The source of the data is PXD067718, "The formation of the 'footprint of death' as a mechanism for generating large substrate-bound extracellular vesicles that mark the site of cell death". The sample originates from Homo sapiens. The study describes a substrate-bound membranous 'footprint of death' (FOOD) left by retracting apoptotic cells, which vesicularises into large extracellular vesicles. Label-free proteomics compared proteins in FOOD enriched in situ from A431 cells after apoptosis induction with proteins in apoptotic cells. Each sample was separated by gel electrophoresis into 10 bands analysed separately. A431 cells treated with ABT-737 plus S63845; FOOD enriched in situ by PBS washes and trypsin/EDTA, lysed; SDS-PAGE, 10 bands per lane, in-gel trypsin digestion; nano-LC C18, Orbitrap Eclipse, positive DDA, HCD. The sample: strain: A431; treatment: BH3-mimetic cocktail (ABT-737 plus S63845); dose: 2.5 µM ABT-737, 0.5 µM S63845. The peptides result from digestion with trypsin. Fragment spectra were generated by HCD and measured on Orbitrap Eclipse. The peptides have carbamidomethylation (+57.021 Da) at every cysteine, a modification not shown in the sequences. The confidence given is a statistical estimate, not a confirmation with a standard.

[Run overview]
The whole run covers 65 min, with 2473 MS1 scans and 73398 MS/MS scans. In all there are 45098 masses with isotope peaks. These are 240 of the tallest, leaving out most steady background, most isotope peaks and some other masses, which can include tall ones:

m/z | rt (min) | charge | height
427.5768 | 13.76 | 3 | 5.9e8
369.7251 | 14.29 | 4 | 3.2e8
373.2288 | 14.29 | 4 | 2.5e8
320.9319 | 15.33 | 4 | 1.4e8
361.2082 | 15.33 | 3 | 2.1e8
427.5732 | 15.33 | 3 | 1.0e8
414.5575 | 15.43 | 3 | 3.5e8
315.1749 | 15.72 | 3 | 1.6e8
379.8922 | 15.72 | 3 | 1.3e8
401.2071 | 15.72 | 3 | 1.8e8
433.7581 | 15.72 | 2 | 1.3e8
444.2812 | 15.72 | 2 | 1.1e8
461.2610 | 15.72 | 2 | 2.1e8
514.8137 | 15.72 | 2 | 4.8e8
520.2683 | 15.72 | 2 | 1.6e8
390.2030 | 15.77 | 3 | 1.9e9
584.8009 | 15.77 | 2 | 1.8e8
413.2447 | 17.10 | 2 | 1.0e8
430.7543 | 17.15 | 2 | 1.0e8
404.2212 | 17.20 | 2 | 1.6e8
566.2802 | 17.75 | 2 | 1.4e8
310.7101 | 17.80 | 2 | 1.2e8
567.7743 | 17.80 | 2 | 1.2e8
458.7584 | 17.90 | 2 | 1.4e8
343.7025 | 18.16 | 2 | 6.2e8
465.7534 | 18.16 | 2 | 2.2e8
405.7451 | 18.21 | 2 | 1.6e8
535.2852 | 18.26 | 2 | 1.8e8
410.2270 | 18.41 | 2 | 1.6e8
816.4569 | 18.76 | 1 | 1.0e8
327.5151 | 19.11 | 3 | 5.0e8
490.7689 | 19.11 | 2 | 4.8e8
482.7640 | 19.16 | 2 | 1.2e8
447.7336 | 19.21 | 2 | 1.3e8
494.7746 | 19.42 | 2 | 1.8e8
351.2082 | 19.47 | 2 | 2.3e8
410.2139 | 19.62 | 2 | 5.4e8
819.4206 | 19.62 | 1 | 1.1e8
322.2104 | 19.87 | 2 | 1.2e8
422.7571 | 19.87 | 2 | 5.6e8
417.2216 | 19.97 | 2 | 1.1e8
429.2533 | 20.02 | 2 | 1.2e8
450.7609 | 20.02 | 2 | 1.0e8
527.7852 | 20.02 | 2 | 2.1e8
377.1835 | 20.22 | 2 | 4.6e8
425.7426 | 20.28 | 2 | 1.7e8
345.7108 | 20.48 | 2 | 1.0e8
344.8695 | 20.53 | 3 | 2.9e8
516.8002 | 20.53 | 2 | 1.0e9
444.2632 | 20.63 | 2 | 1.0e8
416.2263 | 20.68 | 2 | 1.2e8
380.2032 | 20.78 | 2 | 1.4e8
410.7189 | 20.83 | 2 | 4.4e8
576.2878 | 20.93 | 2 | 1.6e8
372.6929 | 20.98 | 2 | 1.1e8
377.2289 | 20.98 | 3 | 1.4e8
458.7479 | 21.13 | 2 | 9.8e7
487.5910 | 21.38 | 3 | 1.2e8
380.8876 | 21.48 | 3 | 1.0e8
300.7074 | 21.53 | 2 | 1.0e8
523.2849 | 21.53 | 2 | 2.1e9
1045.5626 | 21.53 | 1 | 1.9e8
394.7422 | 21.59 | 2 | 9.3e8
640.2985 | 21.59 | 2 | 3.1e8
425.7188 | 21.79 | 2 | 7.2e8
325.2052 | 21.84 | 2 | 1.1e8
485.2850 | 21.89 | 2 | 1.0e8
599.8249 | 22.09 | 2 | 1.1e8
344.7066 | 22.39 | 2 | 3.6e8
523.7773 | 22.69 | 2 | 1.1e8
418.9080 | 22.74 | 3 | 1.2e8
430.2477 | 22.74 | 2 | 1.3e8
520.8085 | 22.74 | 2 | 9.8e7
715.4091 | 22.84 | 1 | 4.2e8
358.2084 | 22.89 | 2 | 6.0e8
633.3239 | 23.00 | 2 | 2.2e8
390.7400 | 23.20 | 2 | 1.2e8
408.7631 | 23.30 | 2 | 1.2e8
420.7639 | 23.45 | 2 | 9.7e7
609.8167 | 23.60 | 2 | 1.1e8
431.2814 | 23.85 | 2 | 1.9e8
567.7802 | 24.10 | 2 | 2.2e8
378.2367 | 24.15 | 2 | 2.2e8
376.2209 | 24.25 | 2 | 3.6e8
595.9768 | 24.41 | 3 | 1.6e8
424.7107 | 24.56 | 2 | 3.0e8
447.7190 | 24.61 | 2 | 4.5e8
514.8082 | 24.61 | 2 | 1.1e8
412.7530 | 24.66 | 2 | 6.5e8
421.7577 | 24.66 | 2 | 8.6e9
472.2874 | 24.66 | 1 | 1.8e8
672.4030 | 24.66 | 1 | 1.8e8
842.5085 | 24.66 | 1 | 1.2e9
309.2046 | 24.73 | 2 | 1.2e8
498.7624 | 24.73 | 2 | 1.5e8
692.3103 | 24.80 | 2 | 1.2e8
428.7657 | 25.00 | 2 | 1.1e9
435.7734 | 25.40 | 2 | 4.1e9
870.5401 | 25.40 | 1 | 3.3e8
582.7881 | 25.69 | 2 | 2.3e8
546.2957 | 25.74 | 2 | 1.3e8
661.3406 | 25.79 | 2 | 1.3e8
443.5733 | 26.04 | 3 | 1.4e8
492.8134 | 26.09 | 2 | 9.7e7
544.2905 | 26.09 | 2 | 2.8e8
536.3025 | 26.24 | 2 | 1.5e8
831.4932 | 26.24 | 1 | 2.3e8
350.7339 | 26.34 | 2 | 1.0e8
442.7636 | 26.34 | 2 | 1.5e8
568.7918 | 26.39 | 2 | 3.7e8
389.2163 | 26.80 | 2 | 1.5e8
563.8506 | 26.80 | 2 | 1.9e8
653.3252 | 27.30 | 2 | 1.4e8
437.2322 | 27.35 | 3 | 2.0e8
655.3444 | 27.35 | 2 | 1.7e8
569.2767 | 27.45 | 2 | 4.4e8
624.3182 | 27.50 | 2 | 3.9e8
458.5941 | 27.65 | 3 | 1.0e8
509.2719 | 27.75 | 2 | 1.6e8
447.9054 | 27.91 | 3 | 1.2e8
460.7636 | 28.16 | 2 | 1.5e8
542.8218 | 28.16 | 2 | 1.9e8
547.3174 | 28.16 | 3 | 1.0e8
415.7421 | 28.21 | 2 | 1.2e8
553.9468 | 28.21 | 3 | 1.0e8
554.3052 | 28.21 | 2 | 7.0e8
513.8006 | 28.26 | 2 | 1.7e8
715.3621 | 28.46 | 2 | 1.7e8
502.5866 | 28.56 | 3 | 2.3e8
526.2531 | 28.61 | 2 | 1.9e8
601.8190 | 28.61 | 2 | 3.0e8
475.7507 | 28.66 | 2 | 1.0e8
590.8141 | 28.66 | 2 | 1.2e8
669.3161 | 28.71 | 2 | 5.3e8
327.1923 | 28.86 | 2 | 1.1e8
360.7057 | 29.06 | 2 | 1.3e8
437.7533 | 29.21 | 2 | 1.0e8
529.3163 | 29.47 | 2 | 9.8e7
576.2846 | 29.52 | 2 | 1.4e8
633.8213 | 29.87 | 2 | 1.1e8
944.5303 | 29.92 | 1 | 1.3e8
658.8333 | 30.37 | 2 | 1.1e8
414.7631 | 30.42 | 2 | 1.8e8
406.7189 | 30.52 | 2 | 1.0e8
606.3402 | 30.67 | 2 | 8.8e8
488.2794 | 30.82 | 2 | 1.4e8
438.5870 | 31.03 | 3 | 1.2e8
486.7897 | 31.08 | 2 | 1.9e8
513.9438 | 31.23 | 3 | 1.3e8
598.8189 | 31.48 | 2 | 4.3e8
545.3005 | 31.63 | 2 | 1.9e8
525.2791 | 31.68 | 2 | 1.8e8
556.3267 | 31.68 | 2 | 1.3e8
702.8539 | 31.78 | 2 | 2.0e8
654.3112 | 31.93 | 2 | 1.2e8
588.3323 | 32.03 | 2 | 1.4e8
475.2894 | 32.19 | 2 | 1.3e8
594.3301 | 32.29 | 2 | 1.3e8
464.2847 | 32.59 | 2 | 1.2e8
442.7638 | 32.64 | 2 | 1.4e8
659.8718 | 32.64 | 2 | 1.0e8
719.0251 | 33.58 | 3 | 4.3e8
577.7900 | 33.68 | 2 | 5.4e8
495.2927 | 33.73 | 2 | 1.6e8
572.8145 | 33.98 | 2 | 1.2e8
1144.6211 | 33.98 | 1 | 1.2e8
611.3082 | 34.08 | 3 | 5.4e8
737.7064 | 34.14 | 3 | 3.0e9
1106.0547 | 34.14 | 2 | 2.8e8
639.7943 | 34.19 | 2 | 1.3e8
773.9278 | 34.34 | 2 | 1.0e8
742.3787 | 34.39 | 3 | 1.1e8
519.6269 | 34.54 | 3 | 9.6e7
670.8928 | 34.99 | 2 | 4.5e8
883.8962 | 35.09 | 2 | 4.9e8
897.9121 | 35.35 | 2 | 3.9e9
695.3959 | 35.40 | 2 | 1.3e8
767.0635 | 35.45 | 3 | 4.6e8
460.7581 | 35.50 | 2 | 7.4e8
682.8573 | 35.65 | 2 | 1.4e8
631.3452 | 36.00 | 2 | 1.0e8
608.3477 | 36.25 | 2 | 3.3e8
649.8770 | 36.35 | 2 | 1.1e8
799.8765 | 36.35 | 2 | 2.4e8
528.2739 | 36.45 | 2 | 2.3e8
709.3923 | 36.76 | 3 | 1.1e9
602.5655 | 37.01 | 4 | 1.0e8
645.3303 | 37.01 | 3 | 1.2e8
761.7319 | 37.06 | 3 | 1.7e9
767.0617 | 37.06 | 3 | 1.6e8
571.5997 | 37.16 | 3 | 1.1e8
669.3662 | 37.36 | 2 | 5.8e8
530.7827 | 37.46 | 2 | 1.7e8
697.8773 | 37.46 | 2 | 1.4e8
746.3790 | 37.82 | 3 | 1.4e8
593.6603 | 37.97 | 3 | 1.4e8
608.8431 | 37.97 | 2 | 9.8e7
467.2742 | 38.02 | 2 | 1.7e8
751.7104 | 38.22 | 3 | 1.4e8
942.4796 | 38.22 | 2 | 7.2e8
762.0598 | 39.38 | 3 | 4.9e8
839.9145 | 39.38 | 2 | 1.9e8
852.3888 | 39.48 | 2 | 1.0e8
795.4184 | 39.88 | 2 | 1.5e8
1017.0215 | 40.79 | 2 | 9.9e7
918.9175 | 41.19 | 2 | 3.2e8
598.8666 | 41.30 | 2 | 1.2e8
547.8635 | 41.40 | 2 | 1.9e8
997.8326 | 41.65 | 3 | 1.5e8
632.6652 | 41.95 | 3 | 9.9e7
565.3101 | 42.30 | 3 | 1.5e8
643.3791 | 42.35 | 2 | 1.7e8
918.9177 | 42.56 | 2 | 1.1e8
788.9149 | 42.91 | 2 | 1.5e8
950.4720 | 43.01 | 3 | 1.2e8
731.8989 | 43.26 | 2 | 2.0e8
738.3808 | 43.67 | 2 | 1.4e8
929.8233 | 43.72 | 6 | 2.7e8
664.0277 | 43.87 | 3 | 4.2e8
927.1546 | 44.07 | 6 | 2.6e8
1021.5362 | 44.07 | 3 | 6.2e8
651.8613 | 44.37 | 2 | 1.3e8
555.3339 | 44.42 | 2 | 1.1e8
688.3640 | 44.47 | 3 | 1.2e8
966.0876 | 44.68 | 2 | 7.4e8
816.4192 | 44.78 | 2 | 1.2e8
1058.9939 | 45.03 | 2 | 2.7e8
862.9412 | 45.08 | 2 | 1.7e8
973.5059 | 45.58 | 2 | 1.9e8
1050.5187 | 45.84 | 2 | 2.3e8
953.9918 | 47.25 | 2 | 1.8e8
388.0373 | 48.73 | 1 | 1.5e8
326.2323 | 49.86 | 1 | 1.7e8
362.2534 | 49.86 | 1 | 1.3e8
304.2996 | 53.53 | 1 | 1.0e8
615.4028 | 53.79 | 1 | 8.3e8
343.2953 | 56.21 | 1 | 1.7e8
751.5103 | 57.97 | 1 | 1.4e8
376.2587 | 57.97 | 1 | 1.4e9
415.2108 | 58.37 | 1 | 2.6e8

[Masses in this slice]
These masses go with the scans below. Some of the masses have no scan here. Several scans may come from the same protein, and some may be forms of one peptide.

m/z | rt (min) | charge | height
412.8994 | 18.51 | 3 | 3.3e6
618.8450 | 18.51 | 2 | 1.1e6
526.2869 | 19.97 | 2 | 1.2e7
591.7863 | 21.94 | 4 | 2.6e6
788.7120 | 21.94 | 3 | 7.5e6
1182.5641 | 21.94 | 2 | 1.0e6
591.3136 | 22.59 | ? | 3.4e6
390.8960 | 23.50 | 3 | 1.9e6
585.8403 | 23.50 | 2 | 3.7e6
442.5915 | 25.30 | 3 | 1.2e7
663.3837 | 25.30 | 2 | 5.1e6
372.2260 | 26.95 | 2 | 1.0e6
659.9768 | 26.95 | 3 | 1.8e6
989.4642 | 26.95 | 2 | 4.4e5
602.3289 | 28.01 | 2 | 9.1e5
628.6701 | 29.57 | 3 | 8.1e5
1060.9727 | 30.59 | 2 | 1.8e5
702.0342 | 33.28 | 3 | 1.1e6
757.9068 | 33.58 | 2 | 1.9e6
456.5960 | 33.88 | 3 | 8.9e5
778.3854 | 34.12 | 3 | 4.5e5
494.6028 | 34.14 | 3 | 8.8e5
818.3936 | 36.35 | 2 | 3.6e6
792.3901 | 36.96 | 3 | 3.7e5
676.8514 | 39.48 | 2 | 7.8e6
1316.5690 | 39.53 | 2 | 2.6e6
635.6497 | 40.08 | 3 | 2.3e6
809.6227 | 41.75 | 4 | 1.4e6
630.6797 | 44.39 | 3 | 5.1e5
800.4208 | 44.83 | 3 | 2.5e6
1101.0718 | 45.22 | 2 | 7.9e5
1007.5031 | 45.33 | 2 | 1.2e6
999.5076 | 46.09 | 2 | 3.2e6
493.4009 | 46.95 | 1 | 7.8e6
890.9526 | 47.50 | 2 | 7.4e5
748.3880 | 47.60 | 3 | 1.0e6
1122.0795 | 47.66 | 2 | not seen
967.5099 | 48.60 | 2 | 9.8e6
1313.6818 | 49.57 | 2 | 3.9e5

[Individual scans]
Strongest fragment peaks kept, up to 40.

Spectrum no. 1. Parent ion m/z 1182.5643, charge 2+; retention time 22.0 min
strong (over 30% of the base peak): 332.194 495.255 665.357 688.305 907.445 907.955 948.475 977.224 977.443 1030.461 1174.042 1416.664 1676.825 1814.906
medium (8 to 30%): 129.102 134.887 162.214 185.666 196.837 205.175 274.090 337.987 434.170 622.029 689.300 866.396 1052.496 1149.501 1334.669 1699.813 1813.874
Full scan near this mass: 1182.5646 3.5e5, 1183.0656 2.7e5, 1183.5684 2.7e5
First choice: NSSYVHGGLDSNGKPADAVYGQK (90%)
Marked peaks: 129.10 is y1-18; 332.19 is y3; 434.17 is b4-18; 495.26 is y4; 665.36 is y6; 688.31 is b6; 907.45 is y18^2; 948.48 is y9; 1030.46 is b10; 1174.04 is prec-17^2; 1334.67 is y13; 1416.66 is b14; 1676.83 is y17; 1813.87 is y18

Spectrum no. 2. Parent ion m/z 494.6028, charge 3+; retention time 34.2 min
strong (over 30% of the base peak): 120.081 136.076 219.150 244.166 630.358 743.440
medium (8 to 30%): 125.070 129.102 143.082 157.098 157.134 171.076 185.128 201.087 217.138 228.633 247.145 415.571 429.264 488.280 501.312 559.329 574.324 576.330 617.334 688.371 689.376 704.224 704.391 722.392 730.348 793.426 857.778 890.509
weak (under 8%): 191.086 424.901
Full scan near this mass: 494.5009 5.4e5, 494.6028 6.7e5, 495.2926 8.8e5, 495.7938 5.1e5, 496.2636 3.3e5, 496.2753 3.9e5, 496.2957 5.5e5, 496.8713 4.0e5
First choice: KSVMLYAAEMIPK via the M+1 peak (90%)
Marked peaks: 129.10 is y1-18; 136.08 is Imm-Y; 244.17 is y2; 559.33 is b5; 617.33 is y5; 688.37 is y6; 689.38 is y6+i; 722.39 is b6; 793.43 is b7

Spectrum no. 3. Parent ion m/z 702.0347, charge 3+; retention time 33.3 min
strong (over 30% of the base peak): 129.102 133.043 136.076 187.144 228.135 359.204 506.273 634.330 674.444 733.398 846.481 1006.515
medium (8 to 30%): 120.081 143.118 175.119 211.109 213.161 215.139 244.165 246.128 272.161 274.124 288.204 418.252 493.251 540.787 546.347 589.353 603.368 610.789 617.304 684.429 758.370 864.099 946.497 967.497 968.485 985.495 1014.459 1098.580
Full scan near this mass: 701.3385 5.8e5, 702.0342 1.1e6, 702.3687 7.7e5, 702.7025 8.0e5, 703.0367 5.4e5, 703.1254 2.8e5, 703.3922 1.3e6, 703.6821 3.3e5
First choice: VQLKQEDGSLCLVQFPSR (99%)
Marked peaks: 120.08 is Imm-F; 133.04 is Imm-C(cam); 175.12 is y1; 211.11 is b2-17; 213.16 is int LV; 228.14 is b2; 246.13 is int LC-28; 274.12 is int LC; 359.20 is y3; 493.25 is b9^2; 506.27 is y4; 540.79 is b10-18^2; 617.30 is y5-17; 634.33 is y5; 733.40 is y6; 846.48 is y7; 985.50 is b9; 1006.52 is y8; 1098.58 is b10

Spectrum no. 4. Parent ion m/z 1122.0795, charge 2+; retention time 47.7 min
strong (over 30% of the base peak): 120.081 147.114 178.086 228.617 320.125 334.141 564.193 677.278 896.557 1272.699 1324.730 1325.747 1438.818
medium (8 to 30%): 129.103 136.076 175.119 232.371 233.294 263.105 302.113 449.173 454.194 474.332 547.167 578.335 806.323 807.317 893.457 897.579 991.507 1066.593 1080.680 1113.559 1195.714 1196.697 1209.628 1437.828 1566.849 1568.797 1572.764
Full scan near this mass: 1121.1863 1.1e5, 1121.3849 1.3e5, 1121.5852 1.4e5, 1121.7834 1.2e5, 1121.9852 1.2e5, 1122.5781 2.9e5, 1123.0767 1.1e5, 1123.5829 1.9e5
First choice: [Acetyl]-YNEDLELEDAIHTAILTLK (85%)
Marked peaks: 129.10 is y1-18; 136.08 is Imm-Y; 147.11 is y1; 178.09 is a1; 302.11 is b2-18; 320.13 is b2; 449.17 is b3; 474.33 is y4; 547.17 is b4-17; 564.19 is b4; 677.28 is b5; 806.32 is b6; 896.56 is y8; 1080.68 is y10; 1113.56 is prec-17^2; 1195.71 is y11; 1324.73 is y12; 1437.83 is y13; 1566.85 is y14

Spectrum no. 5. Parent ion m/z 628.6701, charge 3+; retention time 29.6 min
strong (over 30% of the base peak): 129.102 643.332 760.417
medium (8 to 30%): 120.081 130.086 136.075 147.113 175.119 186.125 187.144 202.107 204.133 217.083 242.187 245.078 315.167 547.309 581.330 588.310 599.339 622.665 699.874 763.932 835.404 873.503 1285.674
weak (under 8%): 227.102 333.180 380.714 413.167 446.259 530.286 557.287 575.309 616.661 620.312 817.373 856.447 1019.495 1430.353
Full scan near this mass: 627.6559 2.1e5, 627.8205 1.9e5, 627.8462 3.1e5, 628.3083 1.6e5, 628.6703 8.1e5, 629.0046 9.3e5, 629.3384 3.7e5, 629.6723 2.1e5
First choice: EDLKLPEGELGKEIEGK (99%)
Marked peaks: 129.10 is y1-18; 130.09 is y1-17; 147.11 is y1; 186.13 is y2-18; 204.13 is y2; 217.08 is a2; 227.10 is int PE; 242.19 is int LK; 245.08 is b2; 315.17 is y3-18; 333.18 is y3; 380.71 is y7^2; 413.17 is int PEGE; 446.26 is y4; 530.29 is y10^2; 547.31 is y15^3; 557.29 is y5-18; 575.31 is y5; 581.33 is b5-18; 599.34 is b5; 622.67 is prec-18^3; 643.33 is y12^2; 699.87 is y13^2; 760.42 is y7; 763.93 is y14^2; 873.50 is y8; 1285.67 is y12

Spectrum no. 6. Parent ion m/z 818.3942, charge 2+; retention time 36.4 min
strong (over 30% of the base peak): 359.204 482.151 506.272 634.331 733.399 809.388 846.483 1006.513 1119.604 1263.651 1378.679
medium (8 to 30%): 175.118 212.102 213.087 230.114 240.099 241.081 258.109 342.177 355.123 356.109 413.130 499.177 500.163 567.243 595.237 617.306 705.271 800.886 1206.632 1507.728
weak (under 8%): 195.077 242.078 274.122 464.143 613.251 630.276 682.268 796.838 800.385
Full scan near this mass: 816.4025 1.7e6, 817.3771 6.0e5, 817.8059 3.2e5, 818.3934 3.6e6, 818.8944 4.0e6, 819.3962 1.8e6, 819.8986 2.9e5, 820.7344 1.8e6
Compared with scan 3, this peptide measures about 468.31 Da lighter. The peaks in common include that scan's y1, y3, y4, y5, y6, y7 and y8. Shifted by that mass: scan 3's b10 to 630.28 (b6 here).
First choice: QEDGSLCLVQFPSR (99%)
Marked peaks: 175.12 is y1; 230.11 is a2; 240.10 is b2-18; 241.08 is b2-17; 258.11 is b2; 274.12 is int LC; 342.18 is y3-17; 355.12 is b3-18; 356.11 is b3-17; 359.20 is y3; 413.13 is b4-17; 499.18 is b5-18; 500.16 is b5-17; 506.27 is y4; 613.25 is b6-17; 617.31 is y5-17; 630.28 is b6; 634.33 is y5; 733.40 is y6; 809.39 is prec-18^2; 846.48 is y7; 1006.51 is y8; 1119.60 is y9; 1206.63 is y10; 1263.65 is y11; 1378.68 is y12; 1507.73 is y13

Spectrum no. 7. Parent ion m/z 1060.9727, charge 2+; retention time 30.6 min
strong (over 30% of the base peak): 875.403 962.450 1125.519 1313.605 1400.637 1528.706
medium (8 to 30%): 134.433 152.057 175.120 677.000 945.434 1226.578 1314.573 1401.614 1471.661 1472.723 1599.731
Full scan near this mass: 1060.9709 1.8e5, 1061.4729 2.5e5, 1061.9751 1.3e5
First choice: FTTGDAGASSTYPMQCSALR (90%)
Marked peaks: 175.12 is y1; 945.43 is y8-17; 962.45 is y8; 1125.52 is y9; 1226.58 is y10; 1313.61 is y11; 1400.64 is y12; 1471.66 is y13; 1528.71 is y14; 1599.73 is y15

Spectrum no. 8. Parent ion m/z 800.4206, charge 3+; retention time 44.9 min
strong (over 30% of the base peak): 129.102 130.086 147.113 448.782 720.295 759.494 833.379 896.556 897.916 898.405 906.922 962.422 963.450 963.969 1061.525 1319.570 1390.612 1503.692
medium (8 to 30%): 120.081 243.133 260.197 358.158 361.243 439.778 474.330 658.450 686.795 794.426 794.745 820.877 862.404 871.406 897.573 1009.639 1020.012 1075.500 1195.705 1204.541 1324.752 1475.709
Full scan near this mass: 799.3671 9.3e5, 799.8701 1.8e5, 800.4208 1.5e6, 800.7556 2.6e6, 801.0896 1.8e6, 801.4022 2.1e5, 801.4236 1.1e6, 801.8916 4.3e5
First choice: [Acetyl]-RYNEDLELEDAIHTAILTLK (40%)
Marked peaks: 129.10 is y1-18; 130.09 is y1-17; 147.11 is y1; 243.13 is int LE; 260.20 is y2; 358.16 is int EDL; 361.24 is y3; 439.78 is y8-18^2; 448.78 is y8^2; 474.33 is y4; 658.45 is y6; 720.30 is b5; 759.49 is y7; 794.75 is prec-17^3; 820.88 is b13^2; 833.38 is b6; 862.40 is b14-18^2; 871.41 is b14^2; 896.56 is y8; 897.92 is b15-18^2; 898.41 is b15-17^2; 906.92 is b15^2; 962.42 is b7; 1009.64 is y9; 1020.01 is b17^2; 1061.53 is b18-18^2; 1075.50 is b8; 1195.71 is y11; 1204.54 is b9; 1319.57 is b10; 1324.75 is y12; 1390.61 is b11; 1475.71 is a12; 1503.69 is b12

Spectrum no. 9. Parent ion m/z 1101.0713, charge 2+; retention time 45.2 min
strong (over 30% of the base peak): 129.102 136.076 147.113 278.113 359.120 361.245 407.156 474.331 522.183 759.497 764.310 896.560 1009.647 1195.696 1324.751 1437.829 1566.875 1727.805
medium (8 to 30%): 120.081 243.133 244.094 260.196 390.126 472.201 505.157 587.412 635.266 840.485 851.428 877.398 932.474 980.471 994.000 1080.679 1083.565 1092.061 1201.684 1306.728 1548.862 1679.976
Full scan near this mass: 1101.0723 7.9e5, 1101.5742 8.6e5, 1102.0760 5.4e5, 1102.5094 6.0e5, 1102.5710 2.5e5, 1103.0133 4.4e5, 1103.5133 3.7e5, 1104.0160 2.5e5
Relative to scan 4, the neutral mass is about 42.02 Da lighter. Shared peaks include scan 4's y1, y4, y8, y10, y11, y12, y13 and y14. Shifted by that mass: scan 4's b2 to 278.11, b3 to 407.16, b4 to 522.18, b5 to 635.27, b6 to 764.31.
First choice: YNEDLELEDAIHTAILTLK (99%)
Marked peaks: 129.10 is y1-18; 136.08 is Imm-Y; 147.11 is y1; 243.13 is int LE; 244.09 is int NE; 260.20 is y2; 278.11 is b2; 359.12 is int NED; 361.25 is y3; 390.13 is b3-17; 407.16 is b3; 472.20 is int NEDL; 474.33 is y4; 505.16 is b4-17; 522.18 is b4; 587.41 is y5; 635.27 is b5; 759.50 is y7; 764.31 is b6; 840.49 is y15^2; 877.40 is b7; 896.56 is y8; 1009.65 is y9; 1080.68 is y10; 1092.06 is prec-18^2; 1195.70 is y11; 1306.73 is y12-18; 1324.75 is y12; 1437.83 is y13; 1548.86 is y14-18; 1566.88 is y14; 1679.98 is y15; 1727.81 is b15

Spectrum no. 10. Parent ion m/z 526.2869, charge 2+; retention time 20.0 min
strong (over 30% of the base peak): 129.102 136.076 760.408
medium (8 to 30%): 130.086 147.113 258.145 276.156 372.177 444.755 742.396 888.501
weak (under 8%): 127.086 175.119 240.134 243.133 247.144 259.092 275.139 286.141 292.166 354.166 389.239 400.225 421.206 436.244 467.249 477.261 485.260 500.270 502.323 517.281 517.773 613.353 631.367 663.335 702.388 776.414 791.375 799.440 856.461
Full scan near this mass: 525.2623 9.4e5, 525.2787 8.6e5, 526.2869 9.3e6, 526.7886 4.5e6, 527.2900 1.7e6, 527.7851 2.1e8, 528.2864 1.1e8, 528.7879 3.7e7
First choice: YKEELIEK (99%)
Marked peaks: 129.10 is y1-18; 130.09 is y1-17; 136.08 is Imm-Y; 147.11 is y1; 243.13 is int EL; 258.15 is y2-18; 259.09 is int EE; 275.14 is b2-17; 276.16 is y2; 292.17 is b2; 354.17 is int EEL-18; 372.18 is int EEL; 389.24 is y3; 421.21 is b3; 436.24 is y7-17^2; 444.76 is y7^2; 485.26 is int EELI; 500.27 is int KEEL; 502.32 is y4; 517.28 is prec-18^2; 517.77 is prec-17^2; 613.35 is y5-18; 631.37 is y5; 663.34 is b5; 742.40 is y6-18; 760.41 is y6; 776.41 is b6; 888.50 is y7

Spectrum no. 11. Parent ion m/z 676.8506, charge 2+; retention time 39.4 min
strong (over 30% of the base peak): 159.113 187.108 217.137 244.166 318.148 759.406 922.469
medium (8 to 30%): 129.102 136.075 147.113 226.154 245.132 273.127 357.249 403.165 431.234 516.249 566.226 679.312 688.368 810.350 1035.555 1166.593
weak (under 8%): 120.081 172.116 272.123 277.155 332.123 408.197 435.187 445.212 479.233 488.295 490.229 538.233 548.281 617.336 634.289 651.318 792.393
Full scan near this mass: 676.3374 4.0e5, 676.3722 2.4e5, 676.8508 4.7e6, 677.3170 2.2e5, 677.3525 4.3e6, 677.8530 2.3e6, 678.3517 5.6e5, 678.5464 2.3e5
First choice: SVMLYAAEMIPK (99%)
Marked peaks: 129.10 is y1-18; 136.08 is Imm-Y; 147.11 is y1; 159.11 is a2; 187.11 is b2; 217.14 is int ML-28; 226.15 is y2-18; 244.17 is y2; 245.13 is int ML; 272.12 is int AAE; 277.16 is int LY; 318.15 is b3; 357.25 is y3; 403.17 is int AAEM; 408.20 is int MLY; 431.23 is b4; 435.19 is int YAAE; 445.21 is int AEMI; 479.23 is int MLYA; 488.30 is y4; 617.34 is y5; 688.37 is y6; 759.41 is y7; 922.47 is y8; 1035.56 is y9; 1166.59 is y10

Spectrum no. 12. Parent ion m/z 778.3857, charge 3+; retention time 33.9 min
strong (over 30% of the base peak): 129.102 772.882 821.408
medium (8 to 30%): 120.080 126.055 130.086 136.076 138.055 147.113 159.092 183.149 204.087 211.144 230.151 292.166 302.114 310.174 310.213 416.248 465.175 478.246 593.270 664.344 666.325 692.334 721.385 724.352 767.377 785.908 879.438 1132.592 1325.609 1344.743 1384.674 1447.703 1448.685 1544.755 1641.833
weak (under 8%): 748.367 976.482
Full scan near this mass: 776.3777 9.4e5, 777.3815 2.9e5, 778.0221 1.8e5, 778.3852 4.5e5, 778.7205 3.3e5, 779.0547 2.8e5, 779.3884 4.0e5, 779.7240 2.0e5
First choice: KYWDVPPPGFEHITPMQYK (99%)
Marked peaks: 120.08 is Imm-F; 129.10 is y1-18; 130.09 is y1-17; 136.08 is Imm-Y; 147.11 is y1; 159.09 is Imm-W; 292.17 is b2; 302.11 is int WD; 310.17 is y2; 465.18 is int YWD; 478.25 is b3; 593.27 is b4; 664.34 is a5; 666.33 is y5; 692.33 is b5; 724.35 is y12^2; 767.38 is y6; 772.88 is y13^2; 821.41 is y14^2; 1447.70 is y12; 1544.76 is y13; 1641.83 is y14

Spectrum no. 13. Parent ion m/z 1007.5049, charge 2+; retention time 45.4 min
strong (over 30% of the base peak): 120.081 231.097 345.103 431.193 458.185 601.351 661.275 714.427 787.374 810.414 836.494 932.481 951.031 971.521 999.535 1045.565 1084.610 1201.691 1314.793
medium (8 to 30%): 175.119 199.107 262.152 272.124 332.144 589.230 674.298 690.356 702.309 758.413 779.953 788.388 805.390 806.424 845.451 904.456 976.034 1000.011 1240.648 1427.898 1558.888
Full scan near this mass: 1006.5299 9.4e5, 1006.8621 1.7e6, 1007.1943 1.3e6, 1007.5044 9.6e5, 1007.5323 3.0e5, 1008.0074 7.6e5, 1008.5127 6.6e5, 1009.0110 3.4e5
First choice: AM[Oxidation]QAAGQIPATALLPTMTPD (55%)
Marked peaks: 231.10 is y2; 332.14 is y3; 661.28 is y6; 674.30 is b7; 787.37 is b8; 1240.65 is b13

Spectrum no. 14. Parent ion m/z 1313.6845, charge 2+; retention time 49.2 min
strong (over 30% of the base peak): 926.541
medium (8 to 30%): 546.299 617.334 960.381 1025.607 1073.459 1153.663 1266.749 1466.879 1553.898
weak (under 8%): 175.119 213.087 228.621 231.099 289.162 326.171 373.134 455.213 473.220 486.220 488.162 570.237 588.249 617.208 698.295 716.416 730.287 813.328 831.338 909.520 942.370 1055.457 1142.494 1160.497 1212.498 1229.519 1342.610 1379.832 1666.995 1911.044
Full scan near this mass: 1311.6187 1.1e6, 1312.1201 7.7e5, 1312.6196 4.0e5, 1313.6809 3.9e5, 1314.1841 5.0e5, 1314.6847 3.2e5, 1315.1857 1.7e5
First choice: [Acetyl]-TSIEDQDELSSLLQVPLVAGTVNR (75%)
Marked peaks: 175.12 is y1; 213.09 is b2-18; 231.10 is b2; 289.16 is y2; 326.17 is b3-18; 373.13 is int EDQ; 455.21 is b4-18; 473.22 is b4; 486.22 is int IEDQ; 488.16 is int EDQD; 546.30 is y5; 570.24 is b5-18; 588.25 is b5; 617.33 is y6; 698.30 is b6-18; 716.42 is y7; 813.33 is b7-18; 831.34 is b7; 909.52 is y9-17; 926.54 is y9; 942.37 is b8-18; 960.38 is b8; 1025.61 is y10; 1055.46 is b9-18; 1073.46 is b9; 1142.49 is b10-18; 1153.66 is y11; 1160.50 is b10; 1229.52 is b11-18; 1266.75 is y12; 1342.61 is b12-18; 1379.83 is y13; 1466.88 is y14; 1553.90 is y15; 1667.00 is y16; 1911.04 is y18

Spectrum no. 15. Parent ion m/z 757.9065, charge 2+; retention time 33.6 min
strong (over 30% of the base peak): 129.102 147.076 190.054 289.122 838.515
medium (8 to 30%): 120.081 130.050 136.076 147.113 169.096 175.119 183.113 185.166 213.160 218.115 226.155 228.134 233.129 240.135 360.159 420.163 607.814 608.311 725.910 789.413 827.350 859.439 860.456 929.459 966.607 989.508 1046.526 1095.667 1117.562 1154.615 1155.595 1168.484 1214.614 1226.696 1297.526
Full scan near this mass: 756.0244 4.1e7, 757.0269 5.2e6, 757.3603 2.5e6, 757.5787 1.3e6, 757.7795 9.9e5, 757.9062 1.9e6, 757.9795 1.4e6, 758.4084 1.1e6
First choice: [Acetyl]-M[Oxidation]VMEKPSPLLVGR (99%)
Marked peaks: 175.12 is y1; 190.05 is b1; 289.12 is b2; 360.16 is int VME; 420.16 is b3; 725.91 is prec-64^2; 838.52 is y8; 966.61 is y9; 1226.70 is y11

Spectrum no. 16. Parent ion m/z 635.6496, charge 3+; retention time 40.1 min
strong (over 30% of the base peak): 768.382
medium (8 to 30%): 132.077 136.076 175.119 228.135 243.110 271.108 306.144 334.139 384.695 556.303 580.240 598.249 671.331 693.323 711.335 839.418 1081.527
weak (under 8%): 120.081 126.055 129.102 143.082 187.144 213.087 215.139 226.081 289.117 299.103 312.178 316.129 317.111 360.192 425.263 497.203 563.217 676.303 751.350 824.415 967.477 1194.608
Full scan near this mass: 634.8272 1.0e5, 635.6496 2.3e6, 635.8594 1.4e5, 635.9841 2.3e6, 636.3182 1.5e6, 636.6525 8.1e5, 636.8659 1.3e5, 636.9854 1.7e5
First choice: [Acetyl]-QYYTLLNQAPDMLHR (85%)
Marked peaks: 136.08 is Imm-Y; 143.08 is a1; 175.12 is y1; 187.14 is int TL-28; 213.09 is int PD; 215.14 is int TL; 228.14 is int LN; 243.11 is int NQ; 306.14 is a2; 312.18 is y2; 316.13 is b2-18; 317.11 is b2-17; 334.14 is b2; 384.70 is y6^2; 425.26 is y3; 497.20 is b3; 556.30 is y4; 580.24 is b4-18; 598.25 is b4; 671.33 is y5; 693.32 is b5-18; 711.34 is b5; 751.35 is y6-17; 768.38 is y6; 824.42 is b6; 839.42 is y7; 967.48 is y8; 1081.53 is y9; 1194.61 is y10

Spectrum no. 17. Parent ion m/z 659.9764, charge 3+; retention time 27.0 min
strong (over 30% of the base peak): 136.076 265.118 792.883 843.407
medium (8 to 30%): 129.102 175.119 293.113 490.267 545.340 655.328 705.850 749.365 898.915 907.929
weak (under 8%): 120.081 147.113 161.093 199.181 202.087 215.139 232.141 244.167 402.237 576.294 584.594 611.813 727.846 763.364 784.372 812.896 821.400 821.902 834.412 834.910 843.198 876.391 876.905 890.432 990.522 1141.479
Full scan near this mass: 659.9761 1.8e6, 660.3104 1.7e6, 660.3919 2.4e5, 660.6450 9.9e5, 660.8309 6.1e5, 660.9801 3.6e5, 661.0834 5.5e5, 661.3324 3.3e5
First choice: YETSSTSAGDRYDSLLGR (99%)
Marked peaks: 136.08 is Imm-Y; 175.12 is y1; 232.14 is y2; 265.12 is a2; 293.11 is b2; 490.27 is y8^2; 545.34 is y5; 576.29 is y10^2; 611.81 is y11^2; 655.33 is y12^2; 705.85 is y13^2; 749.37 is y14^2; 784.37 is y15-17^2; 792.88 is y15^2; 843.41 is y16^2; 898.92 is y17-18^2; 907.93 is y17^2

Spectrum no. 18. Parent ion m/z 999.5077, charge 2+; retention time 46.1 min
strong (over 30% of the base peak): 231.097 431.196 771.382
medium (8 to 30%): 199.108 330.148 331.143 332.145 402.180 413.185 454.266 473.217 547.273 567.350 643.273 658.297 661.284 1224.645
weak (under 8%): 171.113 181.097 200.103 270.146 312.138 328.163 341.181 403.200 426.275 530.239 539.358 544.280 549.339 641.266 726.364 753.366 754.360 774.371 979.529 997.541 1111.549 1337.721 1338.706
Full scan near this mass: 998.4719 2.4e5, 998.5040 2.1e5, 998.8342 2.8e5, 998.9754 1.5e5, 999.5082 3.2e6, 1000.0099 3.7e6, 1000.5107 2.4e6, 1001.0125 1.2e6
First choice: AMQAAGQIPATALLPTMTPD (99%)
Marked peaks: 171.11 is int PT-28; 181.10 is int PT-18; 199.11 is int PT; 200.10 is int QA; 231.10 is y2; 270.15 is int PAT; 312.14 is int PTM-18; 328.16 is int QAAG; 330.15 is int PTM; 331.14 is b3; 332.15 is y3; 341.18 is int PATA; 402.18 is b4; 431.20 is int PTMT; 454.27 is int PATAL; 473.22 is b5; 530.24 is b6; 567.35 is int PATALL; 641.27 is b7-17; 643.27 is y6-18; 658.30 is b7; 661.28 is y6; 753.37 is b8-18; 754.36 is b8-17; 771.38 is b8; 774.37 is y7; 1111.55 is b12; 1224.65 is b13; 1337.72 is b14

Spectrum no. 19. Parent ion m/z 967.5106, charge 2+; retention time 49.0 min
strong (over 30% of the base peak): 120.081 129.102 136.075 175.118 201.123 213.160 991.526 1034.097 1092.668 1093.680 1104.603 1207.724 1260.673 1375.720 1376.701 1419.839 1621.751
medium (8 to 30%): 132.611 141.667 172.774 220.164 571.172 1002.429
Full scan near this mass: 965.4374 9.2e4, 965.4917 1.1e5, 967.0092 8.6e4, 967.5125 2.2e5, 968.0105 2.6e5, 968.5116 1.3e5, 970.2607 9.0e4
First choice: no confident match

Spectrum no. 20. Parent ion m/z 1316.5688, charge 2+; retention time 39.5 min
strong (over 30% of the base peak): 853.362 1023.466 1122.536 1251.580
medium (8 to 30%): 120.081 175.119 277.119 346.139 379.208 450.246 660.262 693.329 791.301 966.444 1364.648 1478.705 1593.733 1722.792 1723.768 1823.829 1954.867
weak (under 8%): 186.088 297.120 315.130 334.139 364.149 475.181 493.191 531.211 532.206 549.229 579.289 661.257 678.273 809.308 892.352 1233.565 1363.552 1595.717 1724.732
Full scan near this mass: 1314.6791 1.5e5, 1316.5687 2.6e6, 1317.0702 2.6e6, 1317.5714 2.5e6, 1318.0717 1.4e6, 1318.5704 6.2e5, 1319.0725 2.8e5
First choice: ESFEGQMTEDNIEVGICNEAGFR (99%)
Marked peaks: 120.08 is Imm-F; 175.12 is y1; 186.09 is int GQ; 277.12 is int FE; 297.12 is int EGQ-18; 315.13 is int EGQ; 334.14 is int FEG; 346.14 is b3-18; 364.15 is b3; 379.21 is y3; 450.25 is y4; 475.18 is b4-18; 493.19 is b4; 532.21 is b5-18; 579.29 is y5; 660.26 is b6-18; 678.27 is b6; 693.33 is y6; 791.30 is b7-18; 809.31 is b7; 853.36 is y7; 892.35 is b8-18; 966.44 is y8; 1023.47 is y9; 1122.54 is y10; 1233.57 is y11-18; 1251.58 is y11; 1363.55 is b12-18; 1478.71 is y13; 1593.73 is y14; 1823.83 is y16; 1954.87 is y17

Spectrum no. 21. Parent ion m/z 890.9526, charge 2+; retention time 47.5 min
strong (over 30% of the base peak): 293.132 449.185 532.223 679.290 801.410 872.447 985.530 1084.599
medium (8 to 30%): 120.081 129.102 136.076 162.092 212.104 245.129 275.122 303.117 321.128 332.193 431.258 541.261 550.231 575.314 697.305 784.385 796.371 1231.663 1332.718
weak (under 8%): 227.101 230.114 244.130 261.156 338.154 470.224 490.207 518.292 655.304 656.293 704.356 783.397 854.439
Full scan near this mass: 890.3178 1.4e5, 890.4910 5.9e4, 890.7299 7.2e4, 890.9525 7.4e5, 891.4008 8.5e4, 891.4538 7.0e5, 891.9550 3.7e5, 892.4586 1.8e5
First choice: [Acetyl]-FMQTFVLAPEGSVANK (90%)
Marked peaks: 120.08 is Imm-F; 129.10 is y1-18; 162.09 is a1; 212.10 is int QT-18; 227.10 is int PE; 230.11 is int QT; 244.13 is y2-17; 261.16 is y2; 293.13 is a2; 303.12 is b2-18; 321.13 is b2; 332.19 is y3; 431.26 is y4; 449.19 is b3; 470.22 is int PEGSV; 518.29 is y5; 532.22 is b4-18; 541.26 is int PEGSVA; 550.23 is b4; 575.31 is y6; 679.29 is b5-18; 697.31 is b5; 704.36 is y7; 783.40 is y8-18; 784.39 is y8-17; 796.37 is b6; 801.41 is y8; 854.44 is y9-18; 872.45 is y9; 985.53 is y10; 1084.60 is y11; 1231.66 is y12; 1332.72 is y13

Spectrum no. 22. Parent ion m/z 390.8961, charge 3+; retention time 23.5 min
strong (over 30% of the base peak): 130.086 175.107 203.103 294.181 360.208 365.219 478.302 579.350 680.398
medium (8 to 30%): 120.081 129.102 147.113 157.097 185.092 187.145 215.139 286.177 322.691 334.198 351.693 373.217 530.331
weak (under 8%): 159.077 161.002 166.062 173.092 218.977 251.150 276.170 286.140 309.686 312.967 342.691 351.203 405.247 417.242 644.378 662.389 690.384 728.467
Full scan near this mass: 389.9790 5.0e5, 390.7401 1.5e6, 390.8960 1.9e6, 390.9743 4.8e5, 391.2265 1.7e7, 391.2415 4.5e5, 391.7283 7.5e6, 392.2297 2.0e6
First choice: ASLPPLTKDTK (85%)
Marked peaks: 129.10 is y1-18; 130.09 is y1-17; 147.11 is y1; 159.08 is b2; 173.09 is y3-18^2; 351.20 is b4-18; 579.35 is b6; 662.39 is b7-18; 680.40 is b7

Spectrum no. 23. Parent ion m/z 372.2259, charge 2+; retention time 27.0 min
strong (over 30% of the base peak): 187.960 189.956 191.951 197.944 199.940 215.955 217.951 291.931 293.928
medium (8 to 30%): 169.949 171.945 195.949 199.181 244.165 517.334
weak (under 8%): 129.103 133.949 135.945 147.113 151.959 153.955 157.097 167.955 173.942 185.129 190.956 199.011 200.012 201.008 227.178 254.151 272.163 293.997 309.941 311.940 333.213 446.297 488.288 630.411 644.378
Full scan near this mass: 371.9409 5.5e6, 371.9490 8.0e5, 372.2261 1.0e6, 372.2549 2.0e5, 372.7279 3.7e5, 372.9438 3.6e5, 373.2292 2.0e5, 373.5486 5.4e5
First choice: VGVPFPK (90%)
Marked peaks: 129.10 is a2; 147.11 is y1; 157.10 is b2; 244.17 is y2; 488.29 is y4; 644.38 is y6

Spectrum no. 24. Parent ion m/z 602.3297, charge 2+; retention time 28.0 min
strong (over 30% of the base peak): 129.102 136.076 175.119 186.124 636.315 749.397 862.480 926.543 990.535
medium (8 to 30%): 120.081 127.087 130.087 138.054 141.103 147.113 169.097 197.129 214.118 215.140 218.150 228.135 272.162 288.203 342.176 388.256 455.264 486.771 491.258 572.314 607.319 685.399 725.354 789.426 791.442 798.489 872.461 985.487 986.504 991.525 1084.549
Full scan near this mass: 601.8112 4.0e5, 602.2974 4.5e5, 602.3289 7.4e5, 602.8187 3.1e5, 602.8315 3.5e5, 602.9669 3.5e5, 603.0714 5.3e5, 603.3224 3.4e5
First choice: NVQILNM[Oxidation]VTR (99%)
Marked peaks: 175.12 is y1; 186.12 is a2; 214.12 is b2; 342.18 is b3; 455.26 is b4; 486.77 is y8-18^2; 572.31 is y5-64; 636.32 is y5; 685.40 is y6-64; 749.40 is y6; 862.48 is y7; 926.54 is y8-64; 990.54 is y8

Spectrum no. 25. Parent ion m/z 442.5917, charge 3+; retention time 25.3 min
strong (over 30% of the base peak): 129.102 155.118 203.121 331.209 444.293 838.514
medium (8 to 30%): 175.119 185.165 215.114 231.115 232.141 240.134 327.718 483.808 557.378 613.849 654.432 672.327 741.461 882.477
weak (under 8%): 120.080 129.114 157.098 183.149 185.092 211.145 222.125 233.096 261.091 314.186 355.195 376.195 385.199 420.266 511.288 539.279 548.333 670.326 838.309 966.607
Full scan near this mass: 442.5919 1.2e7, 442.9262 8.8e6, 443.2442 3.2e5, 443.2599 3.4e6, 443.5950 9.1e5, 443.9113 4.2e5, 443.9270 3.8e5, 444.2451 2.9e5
Compared with scan 15, this peptide measures about 189.05 Da lighter. Shared peaks include scan 15's y1, y8 and y9. Moved by the same mass: that scan's b3 to 231.12 (b2 here).
First choice: VMEKPSPLLVGR (99%)
Marked peaks: 129.10 is int VG-28; 129.11 is Imm-R; 157.10 is int VG; 175.12 is y1; 183.15 is int PL-28; 185.09 is int PS; 203.12 is a2; 211.15 is int PL; 215.11 is y2-17; 231.12 is b2; 232.14 is y2; 233.10 is int ME-28; 261.09 is int ME; 314.19 is y3-17; 327.72 is y6^2; 331.21 is y3; 355.20 is int EKP; 376.20 is b7-18^2; 385.20 is b7^2; 444.29 is y4; 483.81 is y9^2; 548.33 is y10^2; 557.38 is y5; 613.85 is y11^2; 654.43 is y6; 741.46 is y7; 838.51 is y8; 882.48 is b8; 966.61 is y9

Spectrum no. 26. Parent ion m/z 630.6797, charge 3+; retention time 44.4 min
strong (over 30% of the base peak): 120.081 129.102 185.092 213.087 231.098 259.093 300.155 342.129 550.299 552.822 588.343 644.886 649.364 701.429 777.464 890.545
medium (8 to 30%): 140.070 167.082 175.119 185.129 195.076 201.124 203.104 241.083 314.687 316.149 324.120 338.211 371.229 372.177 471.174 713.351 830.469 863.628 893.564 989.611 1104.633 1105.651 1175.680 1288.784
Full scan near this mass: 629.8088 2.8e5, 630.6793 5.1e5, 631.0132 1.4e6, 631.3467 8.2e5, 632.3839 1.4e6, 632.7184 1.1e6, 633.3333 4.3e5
First choice: ETEEILADVLKVEVFR (99%)
Marked peaks: 120.08 is Imm-F; 175.12 is y1; 185.13 is int LA; 203.10 is a2; 213.09 is b2-18; 231.10 is b2; 241.08 is int EE-18; 259.09 is int EE; 300.16 is int LAD; 342.13 is b3-18; 372.18 is int EEI; 471.17 is b4-18; 550.30 is y4; 552.82 is y9^2; 588.34 is y10^2; 644.89 is y11^2; 649.36 is y5; 701.43 is y12^2; 777.46 is y6; 830.47 is y14^2; 890.55 is y7; 989.61 is y8; 1104.63 is y9; 1175.68 is y10

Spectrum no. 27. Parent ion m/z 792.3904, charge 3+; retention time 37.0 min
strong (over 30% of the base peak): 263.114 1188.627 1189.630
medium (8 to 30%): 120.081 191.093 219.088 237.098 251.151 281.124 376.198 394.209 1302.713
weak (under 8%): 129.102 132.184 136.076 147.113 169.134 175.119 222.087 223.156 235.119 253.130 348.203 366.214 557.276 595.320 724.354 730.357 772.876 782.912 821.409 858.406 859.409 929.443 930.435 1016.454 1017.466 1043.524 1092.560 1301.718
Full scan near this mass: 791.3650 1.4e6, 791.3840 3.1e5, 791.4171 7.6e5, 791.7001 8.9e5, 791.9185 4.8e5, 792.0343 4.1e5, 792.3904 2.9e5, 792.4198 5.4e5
First choice: K[Acetyl]YWDVPPPGFEHITPMQYK (30%)
Marked peaks: 120.08 is Imm-F; 129.10 is y1-18; 136.08 is Imm-Y; 147.11 is y1; 724.35 is y12^2; 772.88 is y13^2; 821.41 is y14^2

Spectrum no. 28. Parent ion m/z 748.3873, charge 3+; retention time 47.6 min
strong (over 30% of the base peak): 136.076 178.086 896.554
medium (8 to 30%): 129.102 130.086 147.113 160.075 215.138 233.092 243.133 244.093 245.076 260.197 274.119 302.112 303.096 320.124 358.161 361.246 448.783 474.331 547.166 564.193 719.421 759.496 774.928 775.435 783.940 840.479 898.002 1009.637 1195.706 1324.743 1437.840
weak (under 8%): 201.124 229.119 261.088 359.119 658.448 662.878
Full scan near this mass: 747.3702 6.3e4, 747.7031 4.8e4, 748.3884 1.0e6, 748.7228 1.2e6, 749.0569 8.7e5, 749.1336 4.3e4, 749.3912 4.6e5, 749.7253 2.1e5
The same neutral mass as scan 4, in a different charge state and at about the same time. The peaks in common include that scan's b2, b4, y1, y4, y8, y11, y12 and y13.
First choice: [Acetyl]-YNEDLELEDAIHTAILTLK (65%)
Marked peaks: 129.10 is y1-18; 130.09 is y1-17; 136.08 is Imm-Y; 147.11 is y1; 178.09 is a1; 201.12 is int DL-28; 215.14 is int LT; 229.12 is int DL; 243.13 is int LE; 244.09 is int NE; 245.08 is int ED; 260.20 is y2; 302.11 is b2-18; 303.10 is b2-17; 320.12 is b2; 358.16 is int EDL; 359.12 is int NED; 361.25 is y3; 448.78 is y8^2; 474.33 is y4; 547.17 is b4-17; 564.19 is b4; 658.45 is y6; 662.88 is y12^2; 719.42 is y13^2; 759.50 is y7; 774.93 is y14-18^2; 775.44 is y14-17^2; 783.94 is y14^2; 840.48 is y15^2; 896.55 is y8; 898.00 is y16^2; 1009.64 is y9; 1195.71 is y11; 1324.74 is y12; 1437.84 is y13

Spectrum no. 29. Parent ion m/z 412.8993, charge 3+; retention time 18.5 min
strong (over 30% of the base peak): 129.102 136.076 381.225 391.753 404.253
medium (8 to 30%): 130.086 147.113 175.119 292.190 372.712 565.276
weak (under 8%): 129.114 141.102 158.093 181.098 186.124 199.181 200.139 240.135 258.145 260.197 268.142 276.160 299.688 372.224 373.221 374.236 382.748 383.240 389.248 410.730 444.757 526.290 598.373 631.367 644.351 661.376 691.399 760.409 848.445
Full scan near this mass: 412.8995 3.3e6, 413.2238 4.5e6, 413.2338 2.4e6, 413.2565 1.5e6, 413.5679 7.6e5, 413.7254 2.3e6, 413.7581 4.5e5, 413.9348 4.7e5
Against scan 10, the neutral mass is about 185.12 Da heavier. The peaks in common include scan 10's y1, y2, y5, y6 and y7^2. Shifted by that mass: scan 10's b5 to 848.45 (b7 here).
First choice: GKYKEELIEK (99%)
Marked peaks: 129.10 is y1-18; 130.09 is y1-17; 136.08 is Imm-Y; 147.11 is y1; 186.12 is b2; 258.15 is y2-18; 276.16 is y2; 444.76 is y7^2; 526.29 is y8^2; 631.37 is y5; 760.41 is y6; 848.45 is b7

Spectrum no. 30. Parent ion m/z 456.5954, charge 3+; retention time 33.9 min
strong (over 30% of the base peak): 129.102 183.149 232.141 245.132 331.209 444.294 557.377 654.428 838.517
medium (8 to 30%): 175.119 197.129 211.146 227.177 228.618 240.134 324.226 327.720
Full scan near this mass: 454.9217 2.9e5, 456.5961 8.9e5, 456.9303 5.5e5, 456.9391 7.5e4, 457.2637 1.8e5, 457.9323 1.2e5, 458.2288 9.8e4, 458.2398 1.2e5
Relative to scan 25, the neutral mass is about 42.01 Da heavier. Recurring here: scan 25's y1, y2, y3, y4, y5, y6, y6^2 and y8.
First choice: [Acetyl]-VMEKPSPLLVGR (99%)
Marked peaks: 175.12 is y1; 183.15 is int PL-28; 211.15 is int PL; 227.18 is int LL; 232.14 is y2; 245.13 is a2; 324.23 is int PLL; 327.72 is y6^2; 331.21 is y3; 444.29 is y4; 557.38 is y5; 654.43 is y6; 838.52 is y8

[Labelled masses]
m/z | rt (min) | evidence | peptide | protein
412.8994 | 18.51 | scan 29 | GKYKEELIEK | RPL26L1
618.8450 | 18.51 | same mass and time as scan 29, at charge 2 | GKYKEELIEK | RPL26L1
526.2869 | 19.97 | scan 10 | YKEELIEK | RPL26L1
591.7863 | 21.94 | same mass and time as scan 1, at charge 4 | NSSYVHGGLDSNGKPADAVYGQK | G3BP1
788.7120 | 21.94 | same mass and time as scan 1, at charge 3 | NSSYVHGGLDSNGKPADAVYGQK | G3BP1
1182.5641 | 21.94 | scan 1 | NSSYVHGGLDSNGKPADAVYGQK | G3BP1
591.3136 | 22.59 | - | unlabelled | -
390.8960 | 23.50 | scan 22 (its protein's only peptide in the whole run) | ASLPPLTKDTK | PHC2 (rests on one peptide)
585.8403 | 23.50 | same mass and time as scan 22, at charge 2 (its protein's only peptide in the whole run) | ASLPPLTKDTK | PHC2 (rests on one peptide)
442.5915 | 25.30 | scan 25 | VMEKPSPLLVGR | G3BP1 (or a close relative)
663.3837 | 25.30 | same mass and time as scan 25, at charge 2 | VMEKPSPLLVGR | G3BP1 (or a close relative)
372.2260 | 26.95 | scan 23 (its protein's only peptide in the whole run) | VGVPFPK | MOB3B (or a close relative) (rests on one peptide)
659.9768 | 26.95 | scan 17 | YETSSTSAGDRYDSLLGR | PPP1R12A
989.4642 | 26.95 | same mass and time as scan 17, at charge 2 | YETSSTSAGDRYDSLLGR | PPP1R12A
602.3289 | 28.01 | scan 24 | NVQILNM[Oxidation]VTR | TIMM23B (or a close relative)
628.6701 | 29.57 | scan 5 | EDLKLPEGELGKEIEGK | EIF5A2
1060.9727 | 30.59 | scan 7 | FTTGDAGASSTYPMQCSALR | EIF5A2
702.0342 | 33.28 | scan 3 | VQLKQEDGSLCLVQFPSR | SRP19
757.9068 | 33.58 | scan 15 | [Acetyl]-M[Oxidation]VMEKPSPLLVGR | G3BP1 (or a close relative)
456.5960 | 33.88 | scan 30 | [Acetyl]-VMEKPSPLLVGR | G3BP1 (or a close relative)
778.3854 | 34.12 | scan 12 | KYWDVPPPGFEHITPMQYK | U2AF2
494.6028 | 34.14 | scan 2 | KSVMLYAAEMIPK via the M+1 peak | SRP19
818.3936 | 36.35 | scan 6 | QEDGSLCLVQFPSR | SRP19
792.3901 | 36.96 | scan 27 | K[Acetyl]YWDVPPPGFEHITPMQYK (only a guess) | U2AF2, if the peptide is right
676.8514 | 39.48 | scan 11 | SVMLYAAEMIPK | SRP19
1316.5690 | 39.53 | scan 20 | ESFEGQMTEDNIEVGICNEAGFR | PSMA2
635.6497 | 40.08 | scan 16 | [Acetyl]-QYYTLLNQAPDMLHR | G3BP1
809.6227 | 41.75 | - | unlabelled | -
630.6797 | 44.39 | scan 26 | ETEEILADVLKVEVFR | EIF6
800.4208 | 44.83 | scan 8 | [Acetyl]-RYNEDLELEDAIHTAILTLK (only a guess) | PSMA2, if the peptide is right
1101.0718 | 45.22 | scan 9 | YNEDLELEDAIHTAILTLK | PSMA2
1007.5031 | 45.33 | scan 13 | AM[Oxidation]QAAGQIPATALLPTMTPD (uncertain) | U2AF2, if the peptide is right
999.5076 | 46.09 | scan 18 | AMQAAGQIPATALLPTMTPD | U2AF2
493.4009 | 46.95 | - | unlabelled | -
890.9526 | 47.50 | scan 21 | [Acetyl]-FMQTFVLAPEGSVANK | G3BP1
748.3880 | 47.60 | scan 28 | [Acetyl]-YNEDLELEDAIHTAILTLK (uncertain) | PSMA2, if the peptide is right
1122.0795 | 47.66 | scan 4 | [Acetyl]-YNEDLELEDAIHTAILTLK | PSMA2
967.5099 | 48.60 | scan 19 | unlabelled | -
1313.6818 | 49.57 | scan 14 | [Acetyl]-TSIEDQDELSSLLQVPLVAGTVNR (uncertain) | EIF6, if the peptide is right

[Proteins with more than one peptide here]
- Scans 1, 15, 16, 21, 25 and 30: 5 peptides of Ras GTPase-activating protein-binding protein 1 (G3BP1, Q13283). These scans cover residues 1-13, 18-32, 37-59 and 108-123 of its 466 residues. 2 of the peptides could also come from a close relative.
- Scans 2, 3, 6 and 11: 4 peptides of Signal recognition particle 19 kDa protein (SRP19, P09132). These scans cover residues 84-114 of its 144 residues.
- Scans 4, 9 and 20: 2 peptides of Proteasome subunit alpha type-2 (PSMA2, P25787). These scans cover residues 178-219 of its 234 residues. Scans 8 and 28 may belong here too.
- Scans 5 and 7: 2 peptides of Eukaryotic translation initiation factor 5A-2 (EIF5A2, Q9GZV4). These scans cover residues 7-26 and 110-126 of its 153 residues.
- Scans 10 and 29: 2 peptides of Ribosomal protein uL24-like (RPL26L1, Q9UNX3). These scans cover residues 133-142 of its 145 residues.
- Scans 12 and 18: 2 peptides of Splicing factor U2AF 65 kDa subunit (U2AF2, P26368). These scans cover residues 90-128 of its 475 residues. Scans 13 and 27 may belong here too.